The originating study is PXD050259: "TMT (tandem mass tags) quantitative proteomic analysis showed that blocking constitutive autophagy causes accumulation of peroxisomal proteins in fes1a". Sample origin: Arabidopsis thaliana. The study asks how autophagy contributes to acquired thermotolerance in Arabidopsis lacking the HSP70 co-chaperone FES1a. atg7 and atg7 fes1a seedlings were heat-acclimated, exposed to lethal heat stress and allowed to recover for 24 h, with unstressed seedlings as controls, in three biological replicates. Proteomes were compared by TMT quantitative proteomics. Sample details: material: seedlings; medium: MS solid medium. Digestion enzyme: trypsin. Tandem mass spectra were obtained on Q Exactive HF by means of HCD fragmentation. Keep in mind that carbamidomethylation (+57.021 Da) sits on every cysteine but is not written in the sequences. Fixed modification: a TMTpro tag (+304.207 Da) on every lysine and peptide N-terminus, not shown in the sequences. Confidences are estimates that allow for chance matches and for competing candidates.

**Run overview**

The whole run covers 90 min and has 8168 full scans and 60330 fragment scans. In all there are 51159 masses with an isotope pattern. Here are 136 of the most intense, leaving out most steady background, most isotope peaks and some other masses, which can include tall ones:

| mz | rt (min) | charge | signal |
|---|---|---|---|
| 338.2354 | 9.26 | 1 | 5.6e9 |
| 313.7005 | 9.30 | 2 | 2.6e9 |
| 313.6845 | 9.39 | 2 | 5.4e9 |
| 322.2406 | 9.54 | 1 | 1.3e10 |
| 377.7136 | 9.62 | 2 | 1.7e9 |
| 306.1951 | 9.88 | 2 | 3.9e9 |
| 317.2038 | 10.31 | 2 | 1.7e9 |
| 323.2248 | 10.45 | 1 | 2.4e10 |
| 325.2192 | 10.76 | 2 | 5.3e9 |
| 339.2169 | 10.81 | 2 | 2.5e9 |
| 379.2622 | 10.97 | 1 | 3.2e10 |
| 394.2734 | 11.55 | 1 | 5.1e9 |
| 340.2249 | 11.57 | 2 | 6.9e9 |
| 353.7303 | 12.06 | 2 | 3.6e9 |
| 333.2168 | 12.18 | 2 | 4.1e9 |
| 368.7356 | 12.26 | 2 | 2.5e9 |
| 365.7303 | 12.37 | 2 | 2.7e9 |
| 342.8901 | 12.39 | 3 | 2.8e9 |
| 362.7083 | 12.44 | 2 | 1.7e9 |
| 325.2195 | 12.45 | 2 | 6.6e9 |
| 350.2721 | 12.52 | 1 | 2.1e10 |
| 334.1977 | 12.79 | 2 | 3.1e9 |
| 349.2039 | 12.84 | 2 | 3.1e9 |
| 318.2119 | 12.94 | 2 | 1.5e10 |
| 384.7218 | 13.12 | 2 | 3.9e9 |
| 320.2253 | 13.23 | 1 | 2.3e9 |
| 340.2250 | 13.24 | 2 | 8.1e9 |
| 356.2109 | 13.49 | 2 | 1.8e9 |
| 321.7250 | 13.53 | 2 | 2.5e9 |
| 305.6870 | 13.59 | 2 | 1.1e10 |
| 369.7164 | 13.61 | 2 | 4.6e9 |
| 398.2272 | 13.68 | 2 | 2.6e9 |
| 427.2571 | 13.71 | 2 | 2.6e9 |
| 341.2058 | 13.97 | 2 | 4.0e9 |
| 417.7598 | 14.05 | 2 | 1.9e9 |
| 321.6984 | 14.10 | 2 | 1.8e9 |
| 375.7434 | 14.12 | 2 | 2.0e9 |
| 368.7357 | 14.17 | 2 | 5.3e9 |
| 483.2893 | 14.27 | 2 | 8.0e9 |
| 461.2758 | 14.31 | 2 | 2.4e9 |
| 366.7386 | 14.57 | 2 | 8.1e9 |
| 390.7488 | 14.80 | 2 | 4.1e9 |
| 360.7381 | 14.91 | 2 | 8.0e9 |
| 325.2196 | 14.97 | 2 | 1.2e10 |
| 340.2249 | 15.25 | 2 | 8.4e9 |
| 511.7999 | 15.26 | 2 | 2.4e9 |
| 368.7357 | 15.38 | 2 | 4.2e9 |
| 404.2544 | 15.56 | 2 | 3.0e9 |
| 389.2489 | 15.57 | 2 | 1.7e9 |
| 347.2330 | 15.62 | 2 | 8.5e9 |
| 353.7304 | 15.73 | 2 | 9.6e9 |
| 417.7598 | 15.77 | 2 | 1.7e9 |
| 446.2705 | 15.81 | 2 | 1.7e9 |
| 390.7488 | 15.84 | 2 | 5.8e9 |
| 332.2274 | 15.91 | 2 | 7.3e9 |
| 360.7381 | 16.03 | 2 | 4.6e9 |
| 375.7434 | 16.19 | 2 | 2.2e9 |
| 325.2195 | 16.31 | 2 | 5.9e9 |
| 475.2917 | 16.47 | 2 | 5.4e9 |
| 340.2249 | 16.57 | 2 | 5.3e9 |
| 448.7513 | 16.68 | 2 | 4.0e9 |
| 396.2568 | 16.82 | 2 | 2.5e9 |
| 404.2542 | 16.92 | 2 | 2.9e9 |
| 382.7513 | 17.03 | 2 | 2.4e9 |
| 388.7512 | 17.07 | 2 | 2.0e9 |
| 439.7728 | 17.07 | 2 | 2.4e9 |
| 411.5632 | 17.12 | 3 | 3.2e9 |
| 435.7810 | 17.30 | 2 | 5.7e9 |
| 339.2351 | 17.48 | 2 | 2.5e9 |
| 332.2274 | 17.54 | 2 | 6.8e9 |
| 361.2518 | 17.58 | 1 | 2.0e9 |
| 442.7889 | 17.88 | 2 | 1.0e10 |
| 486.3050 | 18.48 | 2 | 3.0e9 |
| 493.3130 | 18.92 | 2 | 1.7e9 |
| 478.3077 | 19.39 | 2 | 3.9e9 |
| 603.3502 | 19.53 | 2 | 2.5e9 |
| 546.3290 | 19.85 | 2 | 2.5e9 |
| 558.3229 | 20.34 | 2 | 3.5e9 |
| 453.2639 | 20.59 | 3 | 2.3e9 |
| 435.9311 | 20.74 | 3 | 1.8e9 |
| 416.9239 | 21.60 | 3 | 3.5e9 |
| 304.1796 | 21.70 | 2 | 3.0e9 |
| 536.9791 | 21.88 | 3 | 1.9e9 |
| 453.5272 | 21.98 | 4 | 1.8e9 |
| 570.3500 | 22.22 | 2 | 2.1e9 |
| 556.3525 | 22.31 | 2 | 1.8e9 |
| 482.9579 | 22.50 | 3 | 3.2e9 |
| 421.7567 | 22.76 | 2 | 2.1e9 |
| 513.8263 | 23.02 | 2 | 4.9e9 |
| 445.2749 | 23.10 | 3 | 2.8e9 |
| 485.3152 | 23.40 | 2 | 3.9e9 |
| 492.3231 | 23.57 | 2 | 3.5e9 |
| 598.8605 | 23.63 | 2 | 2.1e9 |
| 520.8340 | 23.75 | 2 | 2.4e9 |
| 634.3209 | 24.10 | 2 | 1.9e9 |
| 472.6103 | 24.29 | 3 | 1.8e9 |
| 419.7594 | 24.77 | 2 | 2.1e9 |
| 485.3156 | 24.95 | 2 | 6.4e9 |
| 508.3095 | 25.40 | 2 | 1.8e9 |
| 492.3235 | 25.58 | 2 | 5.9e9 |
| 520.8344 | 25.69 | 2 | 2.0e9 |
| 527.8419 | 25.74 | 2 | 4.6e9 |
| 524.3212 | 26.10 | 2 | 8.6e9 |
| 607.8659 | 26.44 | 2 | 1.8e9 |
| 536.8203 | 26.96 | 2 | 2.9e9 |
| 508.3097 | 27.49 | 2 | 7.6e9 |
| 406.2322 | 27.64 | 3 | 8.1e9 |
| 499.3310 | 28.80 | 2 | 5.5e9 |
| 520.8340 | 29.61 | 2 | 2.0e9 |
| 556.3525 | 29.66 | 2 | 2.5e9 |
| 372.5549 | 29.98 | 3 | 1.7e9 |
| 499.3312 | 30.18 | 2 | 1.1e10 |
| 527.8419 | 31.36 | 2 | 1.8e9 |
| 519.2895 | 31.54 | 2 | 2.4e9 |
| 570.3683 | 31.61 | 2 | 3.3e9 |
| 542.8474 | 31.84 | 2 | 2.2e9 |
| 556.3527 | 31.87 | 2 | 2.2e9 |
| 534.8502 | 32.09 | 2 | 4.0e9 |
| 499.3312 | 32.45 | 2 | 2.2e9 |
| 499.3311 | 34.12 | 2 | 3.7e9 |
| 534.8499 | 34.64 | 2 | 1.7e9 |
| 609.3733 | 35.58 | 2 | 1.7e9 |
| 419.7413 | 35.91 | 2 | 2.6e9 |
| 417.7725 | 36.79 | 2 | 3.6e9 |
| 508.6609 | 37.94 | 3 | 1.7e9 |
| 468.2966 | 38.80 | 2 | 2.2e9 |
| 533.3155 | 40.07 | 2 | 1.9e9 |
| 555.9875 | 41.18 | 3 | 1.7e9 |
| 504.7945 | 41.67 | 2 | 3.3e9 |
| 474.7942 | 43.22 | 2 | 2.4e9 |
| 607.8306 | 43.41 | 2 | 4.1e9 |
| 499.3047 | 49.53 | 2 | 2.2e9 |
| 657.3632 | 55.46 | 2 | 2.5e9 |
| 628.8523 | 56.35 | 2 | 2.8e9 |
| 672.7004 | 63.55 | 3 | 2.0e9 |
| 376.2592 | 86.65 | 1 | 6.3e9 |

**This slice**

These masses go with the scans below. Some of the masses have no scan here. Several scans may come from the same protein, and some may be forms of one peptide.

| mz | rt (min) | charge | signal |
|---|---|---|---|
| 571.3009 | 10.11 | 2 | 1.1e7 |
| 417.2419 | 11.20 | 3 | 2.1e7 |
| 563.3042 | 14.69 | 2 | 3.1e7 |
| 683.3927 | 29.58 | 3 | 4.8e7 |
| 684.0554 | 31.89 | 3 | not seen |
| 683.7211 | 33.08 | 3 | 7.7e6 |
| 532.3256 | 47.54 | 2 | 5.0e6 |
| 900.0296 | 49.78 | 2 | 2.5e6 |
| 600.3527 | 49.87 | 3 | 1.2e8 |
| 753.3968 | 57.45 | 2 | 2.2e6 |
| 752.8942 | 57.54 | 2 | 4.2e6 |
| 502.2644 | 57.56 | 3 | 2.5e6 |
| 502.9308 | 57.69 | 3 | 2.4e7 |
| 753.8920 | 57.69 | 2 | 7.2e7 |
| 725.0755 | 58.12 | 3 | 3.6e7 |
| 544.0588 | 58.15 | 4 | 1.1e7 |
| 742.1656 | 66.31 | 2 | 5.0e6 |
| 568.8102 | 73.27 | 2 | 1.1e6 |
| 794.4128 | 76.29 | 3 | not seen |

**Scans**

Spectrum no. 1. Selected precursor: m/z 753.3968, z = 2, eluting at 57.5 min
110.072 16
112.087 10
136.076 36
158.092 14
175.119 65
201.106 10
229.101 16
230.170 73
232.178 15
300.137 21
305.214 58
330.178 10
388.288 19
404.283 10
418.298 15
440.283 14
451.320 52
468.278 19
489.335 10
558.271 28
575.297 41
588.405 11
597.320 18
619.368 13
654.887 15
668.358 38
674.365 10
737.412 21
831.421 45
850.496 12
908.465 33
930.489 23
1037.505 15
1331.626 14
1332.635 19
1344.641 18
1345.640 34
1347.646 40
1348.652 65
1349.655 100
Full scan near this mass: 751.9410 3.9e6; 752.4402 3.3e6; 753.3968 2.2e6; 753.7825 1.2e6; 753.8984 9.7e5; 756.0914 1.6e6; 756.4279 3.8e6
Leading candidate: YEAYVPMATR isolated at M+1 99%
Protein: Molybdopterin synthase catalytic subunit (MOCS2, O22827)
Peak labels: y1 at 175.12 | tag ion at 305.21 | b4 at 831.42 | y5 at 575.30 | b3 at 668.36 | imm(Y) at 136.08 | y8 at 908.47 | y5-17 at 558.27 | b5 at 930.49 | internal PMA at 300.14 | b1 at 468.28 | b2 at 597.32 | y9 at 1037.51 | a1 at 440.28 | y1-17 at 158.09 | y6 at 674.37 | imm(R-17) at 112.09 | y3-17 at 330.18

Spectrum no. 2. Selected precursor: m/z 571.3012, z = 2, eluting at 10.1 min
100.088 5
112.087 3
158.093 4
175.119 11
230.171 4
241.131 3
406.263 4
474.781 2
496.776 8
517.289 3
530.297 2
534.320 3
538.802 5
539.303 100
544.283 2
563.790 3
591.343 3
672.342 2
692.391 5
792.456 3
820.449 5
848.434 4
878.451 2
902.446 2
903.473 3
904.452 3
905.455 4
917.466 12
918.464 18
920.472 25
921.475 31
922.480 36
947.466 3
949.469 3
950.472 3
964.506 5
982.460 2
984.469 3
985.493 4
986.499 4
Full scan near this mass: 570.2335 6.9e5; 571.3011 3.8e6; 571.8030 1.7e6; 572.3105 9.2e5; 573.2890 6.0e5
Leading candidate: TQGTQM(ox)R 90%
Protein: Vesicle-associated membrane protein 722 (VAMP722, P47192)
Peak labels: p-64^2 at 539.30 | y1 at 175.12 | b4 at 692.39 | b5 at 820.45 | b1 at 406.26 | y1-17 at 158.09 | imm(R-17) at 112.09 | b3 at 591.34 | a5 at 792.46 | b6-18 isotope at 950.47 | b2 at 534.32 | b6-18 at 949.47 | y6-64 at 672.34 | y5-64 at 544.28

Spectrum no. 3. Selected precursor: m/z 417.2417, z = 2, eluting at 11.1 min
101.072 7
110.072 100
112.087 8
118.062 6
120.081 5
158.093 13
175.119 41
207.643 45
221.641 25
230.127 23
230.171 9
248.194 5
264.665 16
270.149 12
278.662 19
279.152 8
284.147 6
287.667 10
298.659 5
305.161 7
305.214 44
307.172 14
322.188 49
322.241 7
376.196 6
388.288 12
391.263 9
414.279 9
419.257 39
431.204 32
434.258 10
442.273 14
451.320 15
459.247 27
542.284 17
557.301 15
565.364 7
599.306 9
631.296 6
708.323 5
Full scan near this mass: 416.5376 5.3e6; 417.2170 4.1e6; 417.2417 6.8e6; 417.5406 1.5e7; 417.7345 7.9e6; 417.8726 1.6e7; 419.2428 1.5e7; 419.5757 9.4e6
Leading candidate: unidentified

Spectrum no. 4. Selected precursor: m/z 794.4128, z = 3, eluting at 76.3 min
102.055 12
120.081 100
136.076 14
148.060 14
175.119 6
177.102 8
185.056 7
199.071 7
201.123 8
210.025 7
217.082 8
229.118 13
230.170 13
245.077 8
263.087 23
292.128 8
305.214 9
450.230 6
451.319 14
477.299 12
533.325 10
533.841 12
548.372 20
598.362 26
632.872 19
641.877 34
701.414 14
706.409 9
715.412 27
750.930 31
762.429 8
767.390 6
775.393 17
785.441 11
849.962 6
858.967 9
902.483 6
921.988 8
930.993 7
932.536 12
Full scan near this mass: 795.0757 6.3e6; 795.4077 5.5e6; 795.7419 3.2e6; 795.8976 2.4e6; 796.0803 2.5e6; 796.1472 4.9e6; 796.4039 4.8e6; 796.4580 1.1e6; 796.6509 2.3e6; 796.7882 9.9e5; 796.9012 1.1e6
Leading candidate: not identified

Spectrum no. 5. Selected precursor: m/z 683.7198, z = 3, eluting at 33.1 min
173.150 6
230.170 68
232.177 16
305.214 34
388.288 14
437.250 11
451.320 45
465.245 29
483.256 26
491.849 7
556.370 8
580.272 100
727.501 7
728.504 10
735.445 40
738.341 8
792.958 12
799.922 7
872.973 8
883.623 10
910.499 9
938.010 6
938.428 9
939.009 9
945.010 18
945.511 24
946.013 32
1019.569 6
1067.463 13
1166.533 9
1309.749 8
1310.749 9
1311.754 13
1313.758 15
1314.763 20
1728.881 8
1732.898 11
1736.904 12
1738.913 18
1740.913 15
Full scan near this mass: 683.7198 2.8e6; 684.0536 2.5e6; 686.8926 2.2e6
Leading candidate: CN(deam)GTAEEVKK 99%
Protein: Triosephosphate isomerase, cytosolic (CTIMC, P48491)
Peak labels: b2 at 580.27 | y1 at 451.32 | y8^2 at 735.45 | tag ion at 305.21 | b1 at 465.25 | b7 at 1067.46 | y9^2 at 792.96 | a1 at 437.25 | y2 at 883.62 | b8 at 1166.53 | b6 at 938.43 | y4^2 at 556.37 | b4 at 738.34 | b9^2 at 799.92 | y3^2 at 491.85

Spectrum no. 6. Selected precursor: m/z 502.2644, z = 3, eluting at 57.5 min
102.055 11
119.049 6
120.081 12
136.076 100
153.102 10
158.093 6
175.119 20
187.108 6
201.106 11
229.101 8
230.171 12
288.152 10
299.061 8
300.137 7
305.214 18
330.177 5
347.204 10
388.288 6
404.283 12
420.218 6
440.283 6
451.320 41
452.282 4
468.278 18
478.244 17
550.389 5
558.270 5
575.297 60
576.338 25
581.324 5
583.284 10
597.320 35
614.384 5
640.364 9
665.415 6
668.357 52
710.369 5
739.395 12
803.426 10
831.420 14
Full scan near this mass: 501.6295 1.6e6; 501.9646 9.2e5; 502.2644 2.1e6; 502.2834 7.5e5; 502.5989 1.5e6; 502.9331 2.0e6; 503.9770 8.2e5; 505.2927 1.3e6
Leading candidate: YEAYVPMATR 99%
Protein: Molybdopterin synthase catalytic subunit (MOCS2, O22827)
Peak labels: imm(Y) at 136.08 | y5 at 575.30 | b3 at 668.36 | b2 at 597.32 | y1 at 175.12 | b1 at 468.28 | tag ion at 305.21 | y4 at 478.24 | b4 at 831.42 | internal PM-28 at 201.11 | imm(E) at 102.06 | y5^2 at 288.15 | a4 at 803.43 | y3 at 347.20 | a3 at 640.36 | internal PM at 229.10 | internal PMA at 300.14 | a1 at 440.28 | y1-17 at 158.09 | y3-17 at 330.18 | y5-17 at 558.27

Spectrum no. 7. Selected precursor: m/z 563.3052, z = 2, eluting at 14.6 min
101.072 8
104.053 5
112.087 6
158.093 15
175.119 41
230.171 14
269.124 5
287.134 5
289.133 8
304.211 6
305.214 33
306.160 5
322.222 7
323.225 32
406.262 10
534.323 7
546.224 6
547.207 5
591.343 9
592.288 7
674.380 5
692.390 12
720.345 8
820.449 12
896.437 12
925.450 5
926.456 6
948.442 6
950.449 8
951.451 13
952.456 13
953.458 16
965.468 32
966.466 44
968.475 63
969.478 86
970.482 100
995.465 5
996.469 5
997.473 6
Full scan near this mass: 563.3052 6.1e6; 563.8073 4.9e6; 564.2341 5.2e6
Relative to scan 2, the neutral mass is about 15.99 Da lighter. Recurring here: that scan's b1, b2, b3, b4, b5 and y1.
Leading candidate: TQGTQMR 99%
Protein: Vesicle-associated membrane protein 722 (VAMP722, P47192)
Peak labels: y1 at 175.12 | tag ion at 305.21 | y1-17 at 158.09 | b5 at 820.45 | b4 at 692.39 | b1 at 406.26 | b3 at 591.34 | y2-17 at 289.13 | imm(Q) at 101.07 | y6 at 720.35 | y5 at 592.29 | b2 at 534.32 | imm(R-17) at 112.09 | imm(M) at 104.05 | internal QGT-18 at 269.12 | y2 at 306.16 | b4-18 at 674.38 | internal QGT at 287.13

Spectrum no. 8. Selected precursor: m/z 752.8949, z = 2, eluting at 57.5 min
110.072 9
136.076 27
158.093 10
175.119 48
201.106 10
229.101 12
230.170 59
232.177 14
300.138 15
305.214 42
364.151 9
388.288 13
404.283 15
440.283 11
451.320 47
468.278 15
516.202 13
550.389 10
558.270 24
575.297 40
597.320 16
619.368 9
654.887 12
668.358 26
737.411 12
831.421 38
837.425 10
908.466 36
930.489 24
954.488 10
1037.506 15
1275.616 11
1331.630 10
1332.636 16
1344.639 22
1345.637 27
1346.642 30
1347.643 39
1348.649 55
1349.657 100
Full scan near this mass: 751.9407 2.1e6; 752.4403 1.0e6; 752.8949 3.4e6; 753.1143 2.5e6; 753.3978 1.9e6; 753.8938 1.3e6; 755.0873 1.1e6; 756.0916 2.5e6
Same neutral mass as scan 6, at another charge and at about the same time. The peaks in common include scan 6's b1, b2, b3, b4, y1 and y5.
Leading candidate: YEAYVPMATR 99%
Protein: Molybdopterin synthase catalytic subunit (MOCS2, O22827)
Peak labels: y1 at 175.12 | tag ion at 305.21 | y5 at 575.30 | b4 at 831.42 | y8 at 908.47 | imm(Y) at 136.08 | b3 at 668.36 | y5-17 at 558.27 | b5 at 930.49 | b2 at 597.32 | internal PMA at 300.14 | y9 at 1037.51 | b1 at 468.28 | a1 at 440.28 | y1-17 at 158.09 | y7 at 837.43 | internal EAY at 364.15

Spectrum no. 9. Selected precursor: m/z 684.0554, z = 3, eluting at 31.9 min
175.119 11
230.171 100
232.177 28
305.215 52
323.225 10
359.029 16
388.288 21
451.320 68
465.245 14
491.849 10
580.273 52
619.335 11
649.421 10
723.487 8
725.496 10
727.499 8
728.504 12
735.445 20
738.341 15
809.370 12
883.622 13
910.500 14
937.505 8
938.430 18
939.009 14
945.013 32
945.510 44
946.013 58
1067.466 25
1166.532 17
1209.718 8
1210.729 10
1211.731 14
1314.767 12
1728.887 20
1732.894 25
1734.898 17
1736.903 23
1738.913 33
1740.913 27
Leading candidate: CN(deam)GTAEEVKK isolated at M+1 65%
Protein: Triosephosphate isomerase, cytosolic (CTIMC, P48491), if the peptide is right
Peak labels: y1 at 451.32 | tag ion at 305.22 | b2 at 580.27 | b7 at 1067.47 | y8^2 at 735.45 | b6 at 938.43 | b8 at 1166.53 | b4 at 738.34 | b1 at 465.25 | y2 at 883.62 | y3^2 at 491.85

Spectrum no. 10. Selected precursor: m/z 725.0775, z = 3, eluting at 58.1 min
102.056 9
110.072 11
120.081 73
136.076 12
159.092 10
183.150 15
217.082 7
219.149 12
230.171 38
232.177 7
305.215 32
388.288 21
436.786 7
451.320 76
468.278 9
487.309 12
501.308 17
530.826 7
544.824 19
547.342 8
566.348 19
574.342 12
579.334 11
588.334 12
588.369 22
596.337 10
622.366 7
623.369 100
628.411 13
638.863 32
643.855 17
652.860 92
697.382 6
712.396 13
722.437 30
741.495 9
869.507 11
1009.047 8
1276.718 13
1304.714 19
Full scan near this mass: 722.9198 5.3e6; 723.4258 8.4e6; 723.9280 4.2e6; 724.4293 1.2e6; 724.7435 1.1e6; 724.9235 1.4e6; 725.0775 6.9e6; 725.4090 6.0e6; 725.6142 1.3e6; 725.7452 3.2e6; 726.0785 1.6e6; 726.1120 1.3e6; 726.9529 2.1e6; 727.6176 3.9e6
Leading candidate: RAILNESSEFVGDK 99%
Protein: Triosephosphate isomerase, cytosolic (CTIMC, P48491)
Peak labels: y3 at 623.37 | b9^2 at 652.86 | y1 at 451.32 | imm(F) at 120.08 | tag ion at 305.22 | y4 at 722.44 | y2 at 566.35 | b7^2 at 544.82 | b9 at 1304.71 | b9-18^2 at 643.86 | b6^2 at 501.31 | b3-17 at 628.41 | a9 at 1276.72 | b8^2 at 588.33 | y5 at 869.51 | b8-18^2 at 579.33 | imm(E) at 102.06 | b4-17 at 741.50 | internal ES at 217.08 | b5^2 at 436.79

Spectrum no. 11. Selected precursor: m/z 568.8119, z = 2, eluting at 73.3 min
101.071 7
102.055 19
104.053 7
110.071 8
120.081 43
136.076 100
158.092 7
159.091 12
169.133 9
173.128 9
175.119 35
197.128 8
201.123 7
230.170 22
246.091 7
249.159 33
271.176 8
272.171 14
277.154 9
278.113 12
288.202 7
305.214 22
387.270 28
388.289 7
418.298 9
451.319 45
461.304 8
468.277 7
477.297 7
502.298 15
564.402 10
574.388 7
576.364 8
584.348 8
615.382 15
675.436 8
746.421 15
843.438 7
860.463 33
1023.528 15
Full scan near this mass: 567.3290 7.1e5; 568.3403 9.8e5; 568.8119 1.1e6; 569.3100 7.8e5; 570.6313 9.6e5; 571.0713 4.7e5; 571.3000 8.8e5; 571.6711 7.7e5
Leading candidate: none found

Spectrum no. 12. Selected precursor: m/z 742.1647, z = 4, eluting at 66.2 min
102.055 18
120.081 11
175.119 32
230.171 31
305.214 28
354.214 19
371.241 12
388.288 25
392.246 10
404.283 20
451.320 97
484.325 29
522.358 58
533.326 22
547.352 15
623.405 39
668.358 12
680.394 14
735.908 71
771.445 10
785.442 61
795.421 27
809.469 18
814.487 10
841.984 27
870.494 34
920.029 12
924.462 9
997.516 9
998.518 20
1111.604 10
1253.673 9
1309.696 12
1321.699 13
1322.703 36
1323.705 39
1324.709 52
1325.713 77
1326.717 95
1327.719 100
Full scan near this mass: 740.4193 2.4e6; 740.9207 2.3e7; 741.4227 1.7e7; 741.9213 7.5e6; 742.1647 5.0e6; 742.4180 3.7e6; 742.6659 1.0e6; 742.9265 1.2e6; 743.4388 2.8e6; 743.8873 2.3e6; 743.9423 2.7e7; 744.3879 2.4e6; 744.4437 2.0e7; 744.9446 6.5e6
Leading candidate: VEFDEGGKVIGVTSEGETAK isolated at M+1 99%
Protein: Guanosine nucleotide diphosphate dissociation inhibitor 2 (GDI2, O24653)
Peak labels: y1 at 451.32 | b8^2 at 735.91 | b9^2 at 785.44 | y2 at 522.36 | y3 at 623.41 | b11^2 at 870.49 | tag ion at 305.21 | b4 at 795.42 | b10^2 at 841.98 | b2 at 533.33 | b1 at 404.28 | y5 at 809.47 | imm(E) at 102.06 | internal GGK at 547.35 | b3 at 680.39 | b12^2 at 920.03 | imm(F) at 120.08 | b5 at 924.46

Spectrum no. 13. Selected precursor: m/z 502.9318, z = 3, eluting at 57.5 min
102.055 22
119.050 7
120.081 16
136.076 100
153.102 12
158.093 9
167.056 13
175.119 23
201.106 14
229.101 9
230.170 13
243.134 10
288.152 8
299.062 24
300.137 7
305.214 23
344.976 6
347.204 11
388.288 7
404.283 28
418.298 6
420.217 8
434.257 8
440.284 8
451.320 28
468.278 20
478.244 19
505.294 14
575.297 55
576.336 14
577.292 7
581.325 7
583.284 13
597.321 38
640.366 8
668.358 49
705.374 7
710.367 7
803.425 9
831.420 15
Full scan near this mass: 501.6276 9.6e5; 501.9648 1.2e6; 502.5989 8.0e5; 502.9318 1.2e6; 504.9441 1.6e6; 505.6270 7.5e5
Leading candidate: YEAYVPMATR isolated at M+2 99%
Protein: Molybdopterin synthase catalytic subunit (MOCS2, O22827)
Peak labels: imm(Y) at 136.08 | y5 at 575.30 | b3 at 668.36 | b2 at 597.32 | y1 at 175.12 | tag ion at 305.21 | imm(E) at 102.06 | b1 at 468.28 | y4 at 478.24 | b4 at 831.42 | internal PM-28 at 201.11 | y3 at 347.20 | internal PM at 229.10 | a4 at 803.43 | y1-17 at 158.09 | y5^2 at 288.15 | a3 at 640.37 | a1 at 440.28 | internal PMA at 300.14

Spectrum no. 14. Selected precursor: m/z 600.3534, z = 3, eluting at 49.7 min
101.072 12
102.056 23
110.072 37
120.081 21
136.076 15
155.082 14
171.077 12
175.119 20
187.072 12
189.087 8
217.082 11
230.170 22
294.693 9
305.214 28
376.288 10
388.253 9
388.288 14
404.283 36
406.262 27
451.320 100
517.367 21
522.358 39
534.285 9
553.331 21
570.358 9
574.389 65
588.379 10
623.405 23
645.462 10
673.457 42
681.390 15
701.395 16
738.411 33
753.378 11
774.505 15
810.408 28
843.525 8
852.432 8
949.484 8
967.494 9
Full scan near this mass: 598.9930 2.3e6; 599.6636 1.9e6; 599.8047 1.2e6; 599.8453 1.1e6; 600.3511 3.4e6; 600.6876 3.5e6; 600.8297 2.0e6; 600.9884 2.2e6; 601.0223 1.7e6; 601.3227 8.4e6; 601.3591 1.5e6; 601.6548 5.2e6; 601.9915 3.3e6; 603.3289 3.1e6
Leading candidate: VIGVTSEGETAK 99%
Protein: Guanosine nucleotide diphosphate dissociation inhibitor 2 (GDI2, O24653)
Peak labels: y1 at 451.32 | b3 at 574.39 | b4 at 673.46 | y2 at 522.36 | b1 at 404.28 | tag ion at 305.21 | y3 at 623.41 | imm(E) at 102.06 | b2 at 517.37 | b5 at 774.51 | internal TS-18 at 171.08 | internal EG at 187.07 | internal SE at 217.08 | a1 at 376.29 | a4 at 645.46 | internal TS at 189.09 | b6-18 at 843.53

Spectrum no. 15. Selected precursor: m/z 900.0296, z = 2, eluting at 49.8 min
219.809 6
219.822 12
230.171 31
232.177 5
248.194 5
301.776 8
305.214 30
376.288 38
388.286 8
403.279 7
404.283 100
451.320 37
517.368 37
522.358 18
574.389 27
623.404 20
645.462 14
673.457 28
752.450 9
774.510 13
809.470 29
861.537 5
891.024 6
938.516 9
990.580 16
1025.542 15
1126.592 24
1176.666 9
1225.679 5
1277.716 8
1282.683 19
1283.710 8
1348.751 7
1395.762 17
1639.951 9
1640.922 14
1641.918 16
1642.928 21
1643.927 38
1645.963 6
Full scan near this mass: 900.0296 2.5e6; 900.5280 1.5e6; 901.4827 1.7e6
The same neutral mass as scan 14, at another charge and at about the same time. Recurring here: scan 14's b1, b2, b3, b4, b5, y1, y2 and y3.
Leading candidate: VIGVTSEGETAK 90%
Protein: Guanosine nucleotide diphosphate dissociation inhibitor 2 (GDI2, O24653)
Peak labels: b1 at 404.28 | a1 at 376.29 | b2 at 517.37 | y1 at 451.32 | tag ion at 305.21 | y5 at 809.47 | b4 at 673.46 | b3 at 574.39 | y8 at 1126.59 | y3 at 623.40 | y10 at 1282.68 | y2 at 522.36 | y11 at 1395.76 | b7 at 990.58 | y7 at 1025.54 | a4 at 645.46 | b5 at 774.51 | y4 at 752.45 | y6 at 938.52 | p-18^2 at 891.02 | b6 at 861.54

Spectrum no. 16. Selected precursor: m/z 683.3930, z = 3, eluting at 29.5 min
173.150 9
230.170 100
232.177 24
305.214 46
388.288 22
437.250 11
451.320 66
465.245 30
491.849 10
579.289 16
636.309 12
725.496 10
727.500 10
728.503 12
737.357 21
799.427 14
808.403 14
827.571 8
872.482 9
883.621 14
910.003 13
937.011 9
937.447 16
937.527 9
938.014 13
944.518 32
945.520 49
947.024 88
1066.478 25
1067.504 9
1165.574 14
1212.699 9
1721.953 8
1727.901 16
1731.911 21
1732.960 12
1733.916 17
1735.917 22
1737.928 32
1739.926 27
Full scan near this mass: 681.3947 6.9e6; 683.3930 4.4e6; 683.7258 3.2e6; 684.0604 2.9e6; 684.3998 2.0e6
Compared with scan 5, this peptide measures about 0.98 Da lighter. Recurring here: scan 5's b1, y1, y2 and y3^2. Moved by the same mass, divided by the ion's charge: scan 5's b2 to 579.29, b4 to 737.36, b7 to 1066.48, b9^2 to 799.43.
Leading candidate: CNGTAEEVKK 99%
Protein: Triosephosphate isomerase, cytosolic (CTIMC, P48491)
Peak labels: y1 at 451.32 | tag ion at 305.21 | b1 at 465.25 | b7 at 1066.48 | b4 at 737.36 | b2 at 579.29 | y2 at 883.62 | b9^2 at 799.43 | b3 at 636.31 | a1 at 437.25 | y3^2 at 491.85

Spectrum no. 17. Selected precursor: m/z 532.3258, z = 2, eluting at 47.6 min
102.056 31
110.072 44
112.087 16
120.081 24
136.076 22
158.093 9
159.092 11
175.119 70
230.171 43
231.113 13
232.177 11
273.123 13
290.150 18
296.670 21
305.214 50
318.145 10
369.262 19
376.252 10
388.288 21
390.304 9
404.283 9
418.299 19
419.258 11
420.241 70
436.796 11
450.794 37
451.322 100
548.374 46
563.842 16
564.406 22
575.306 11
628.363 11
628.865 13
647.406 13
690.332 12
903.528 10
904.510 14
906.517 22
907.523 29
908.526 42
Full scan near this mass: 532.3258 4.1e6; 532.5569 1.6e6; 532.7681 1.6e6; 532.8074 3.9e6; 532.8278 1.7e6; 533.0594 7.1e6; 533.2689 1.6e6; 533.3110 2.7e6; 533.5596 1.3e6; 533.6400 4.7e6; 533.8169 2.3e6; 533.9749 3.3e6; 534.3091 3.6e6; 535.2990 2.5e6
Leading candidate: IASALER 95%
Protein: Emb|CAB51351.1 (Q9FMP1)
Peak labels: y1 at 175.12 | tag ion at 305.21 | a3 at 548.37 | imm(E) at 102.06 | b1 at 418.30 | imm(R-17) at 112.09 | b4 at 647.41 | y5 at 575.31 | y1-17 at 158.09 | a1 at 390.30

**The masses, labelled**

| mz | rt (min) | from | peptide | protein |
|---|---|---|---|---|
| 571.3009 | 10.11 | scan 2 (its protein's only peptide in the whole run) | TQGTQM(ox)R | VAMP722 (rests on one peptide) |
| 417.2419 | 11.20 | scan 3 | unassigned | - |
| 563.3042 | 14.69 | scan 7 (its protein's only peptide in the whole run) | TQGTQMR | VAMP722 (rests on one peptide) |
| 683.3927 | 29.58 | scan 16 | CNGTAEEVKK | CTIMC |
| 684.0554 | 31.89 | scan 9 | CN(deam)GTAEEVKK isolated at M+1 (uncertain) | CTIMC, if the peptide is right |
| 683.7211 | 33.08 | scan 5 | CN(deam)GTAEEVKK | CTIMC |
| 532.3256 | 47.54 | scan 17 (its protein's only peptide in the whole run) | IASALER | Emb|CAB51351.1 (Q9FMP1) (rests on one peptide) |
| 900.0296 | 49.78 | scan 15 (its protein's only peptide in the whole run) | VIGVTSEGETAK | GDI2 (rests on one peptide) |
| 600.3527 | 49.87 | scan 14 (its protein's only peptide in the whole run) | VIGVTSEGETAK | GDI2 (rests on one peptide) |
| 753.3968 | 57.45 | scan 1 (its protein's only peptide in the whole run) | YEAYVPMATR isolated at M+1 | MOCS2 (rests on one peptide) |
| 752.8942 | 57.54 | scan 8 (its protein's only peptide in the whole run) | YEAYVPMATR | MOCS2 (rests on one peptide) |
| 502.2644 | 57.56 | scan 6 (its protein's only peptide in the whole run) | YEAYVPMATR | MOCS2 (rests on one peptide) |
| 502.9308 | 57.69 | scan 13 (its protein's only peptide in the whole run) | YEAYVPMATR isolated at M+2 | MOCS2 (rests on one peptide) |
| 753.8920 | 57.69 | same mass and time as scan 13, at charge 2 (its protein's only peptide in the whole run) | YEAYVPMATR isolated at M+2 | MOCS2 (rests on one peptide) |
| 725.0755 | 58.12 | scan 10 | RAILNESSEFVGDK | CTIMC |
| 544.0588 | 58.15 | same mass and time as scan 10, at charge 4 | RAILNESSEFVGDK | CTIMC |
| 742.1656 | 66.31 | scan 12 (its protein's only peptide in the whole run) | VEFDEGGKVIGVTSEGETAK isolated at M+1 | GDI2 (rests on one peptide) |
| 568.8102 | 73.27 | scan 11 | unassigned | - |
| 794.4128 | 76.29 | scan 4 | unassigned | - |

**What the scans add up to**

- Scans 5, 10 and 16: 2 peptides of Triosephosphate isomerase, cytosolic (CTIMC, P48491). These scans cover residues 13-22 and 100-113 of its 254 residues. Scan 9 may belong here too.
- Scans 12, 14 and 15: 2 peptides of Guanosine nucleotide diphosphate dissociation inhibitor 2 (GDI2, O24653). These scans cover residues 258-277 of its 444 residues.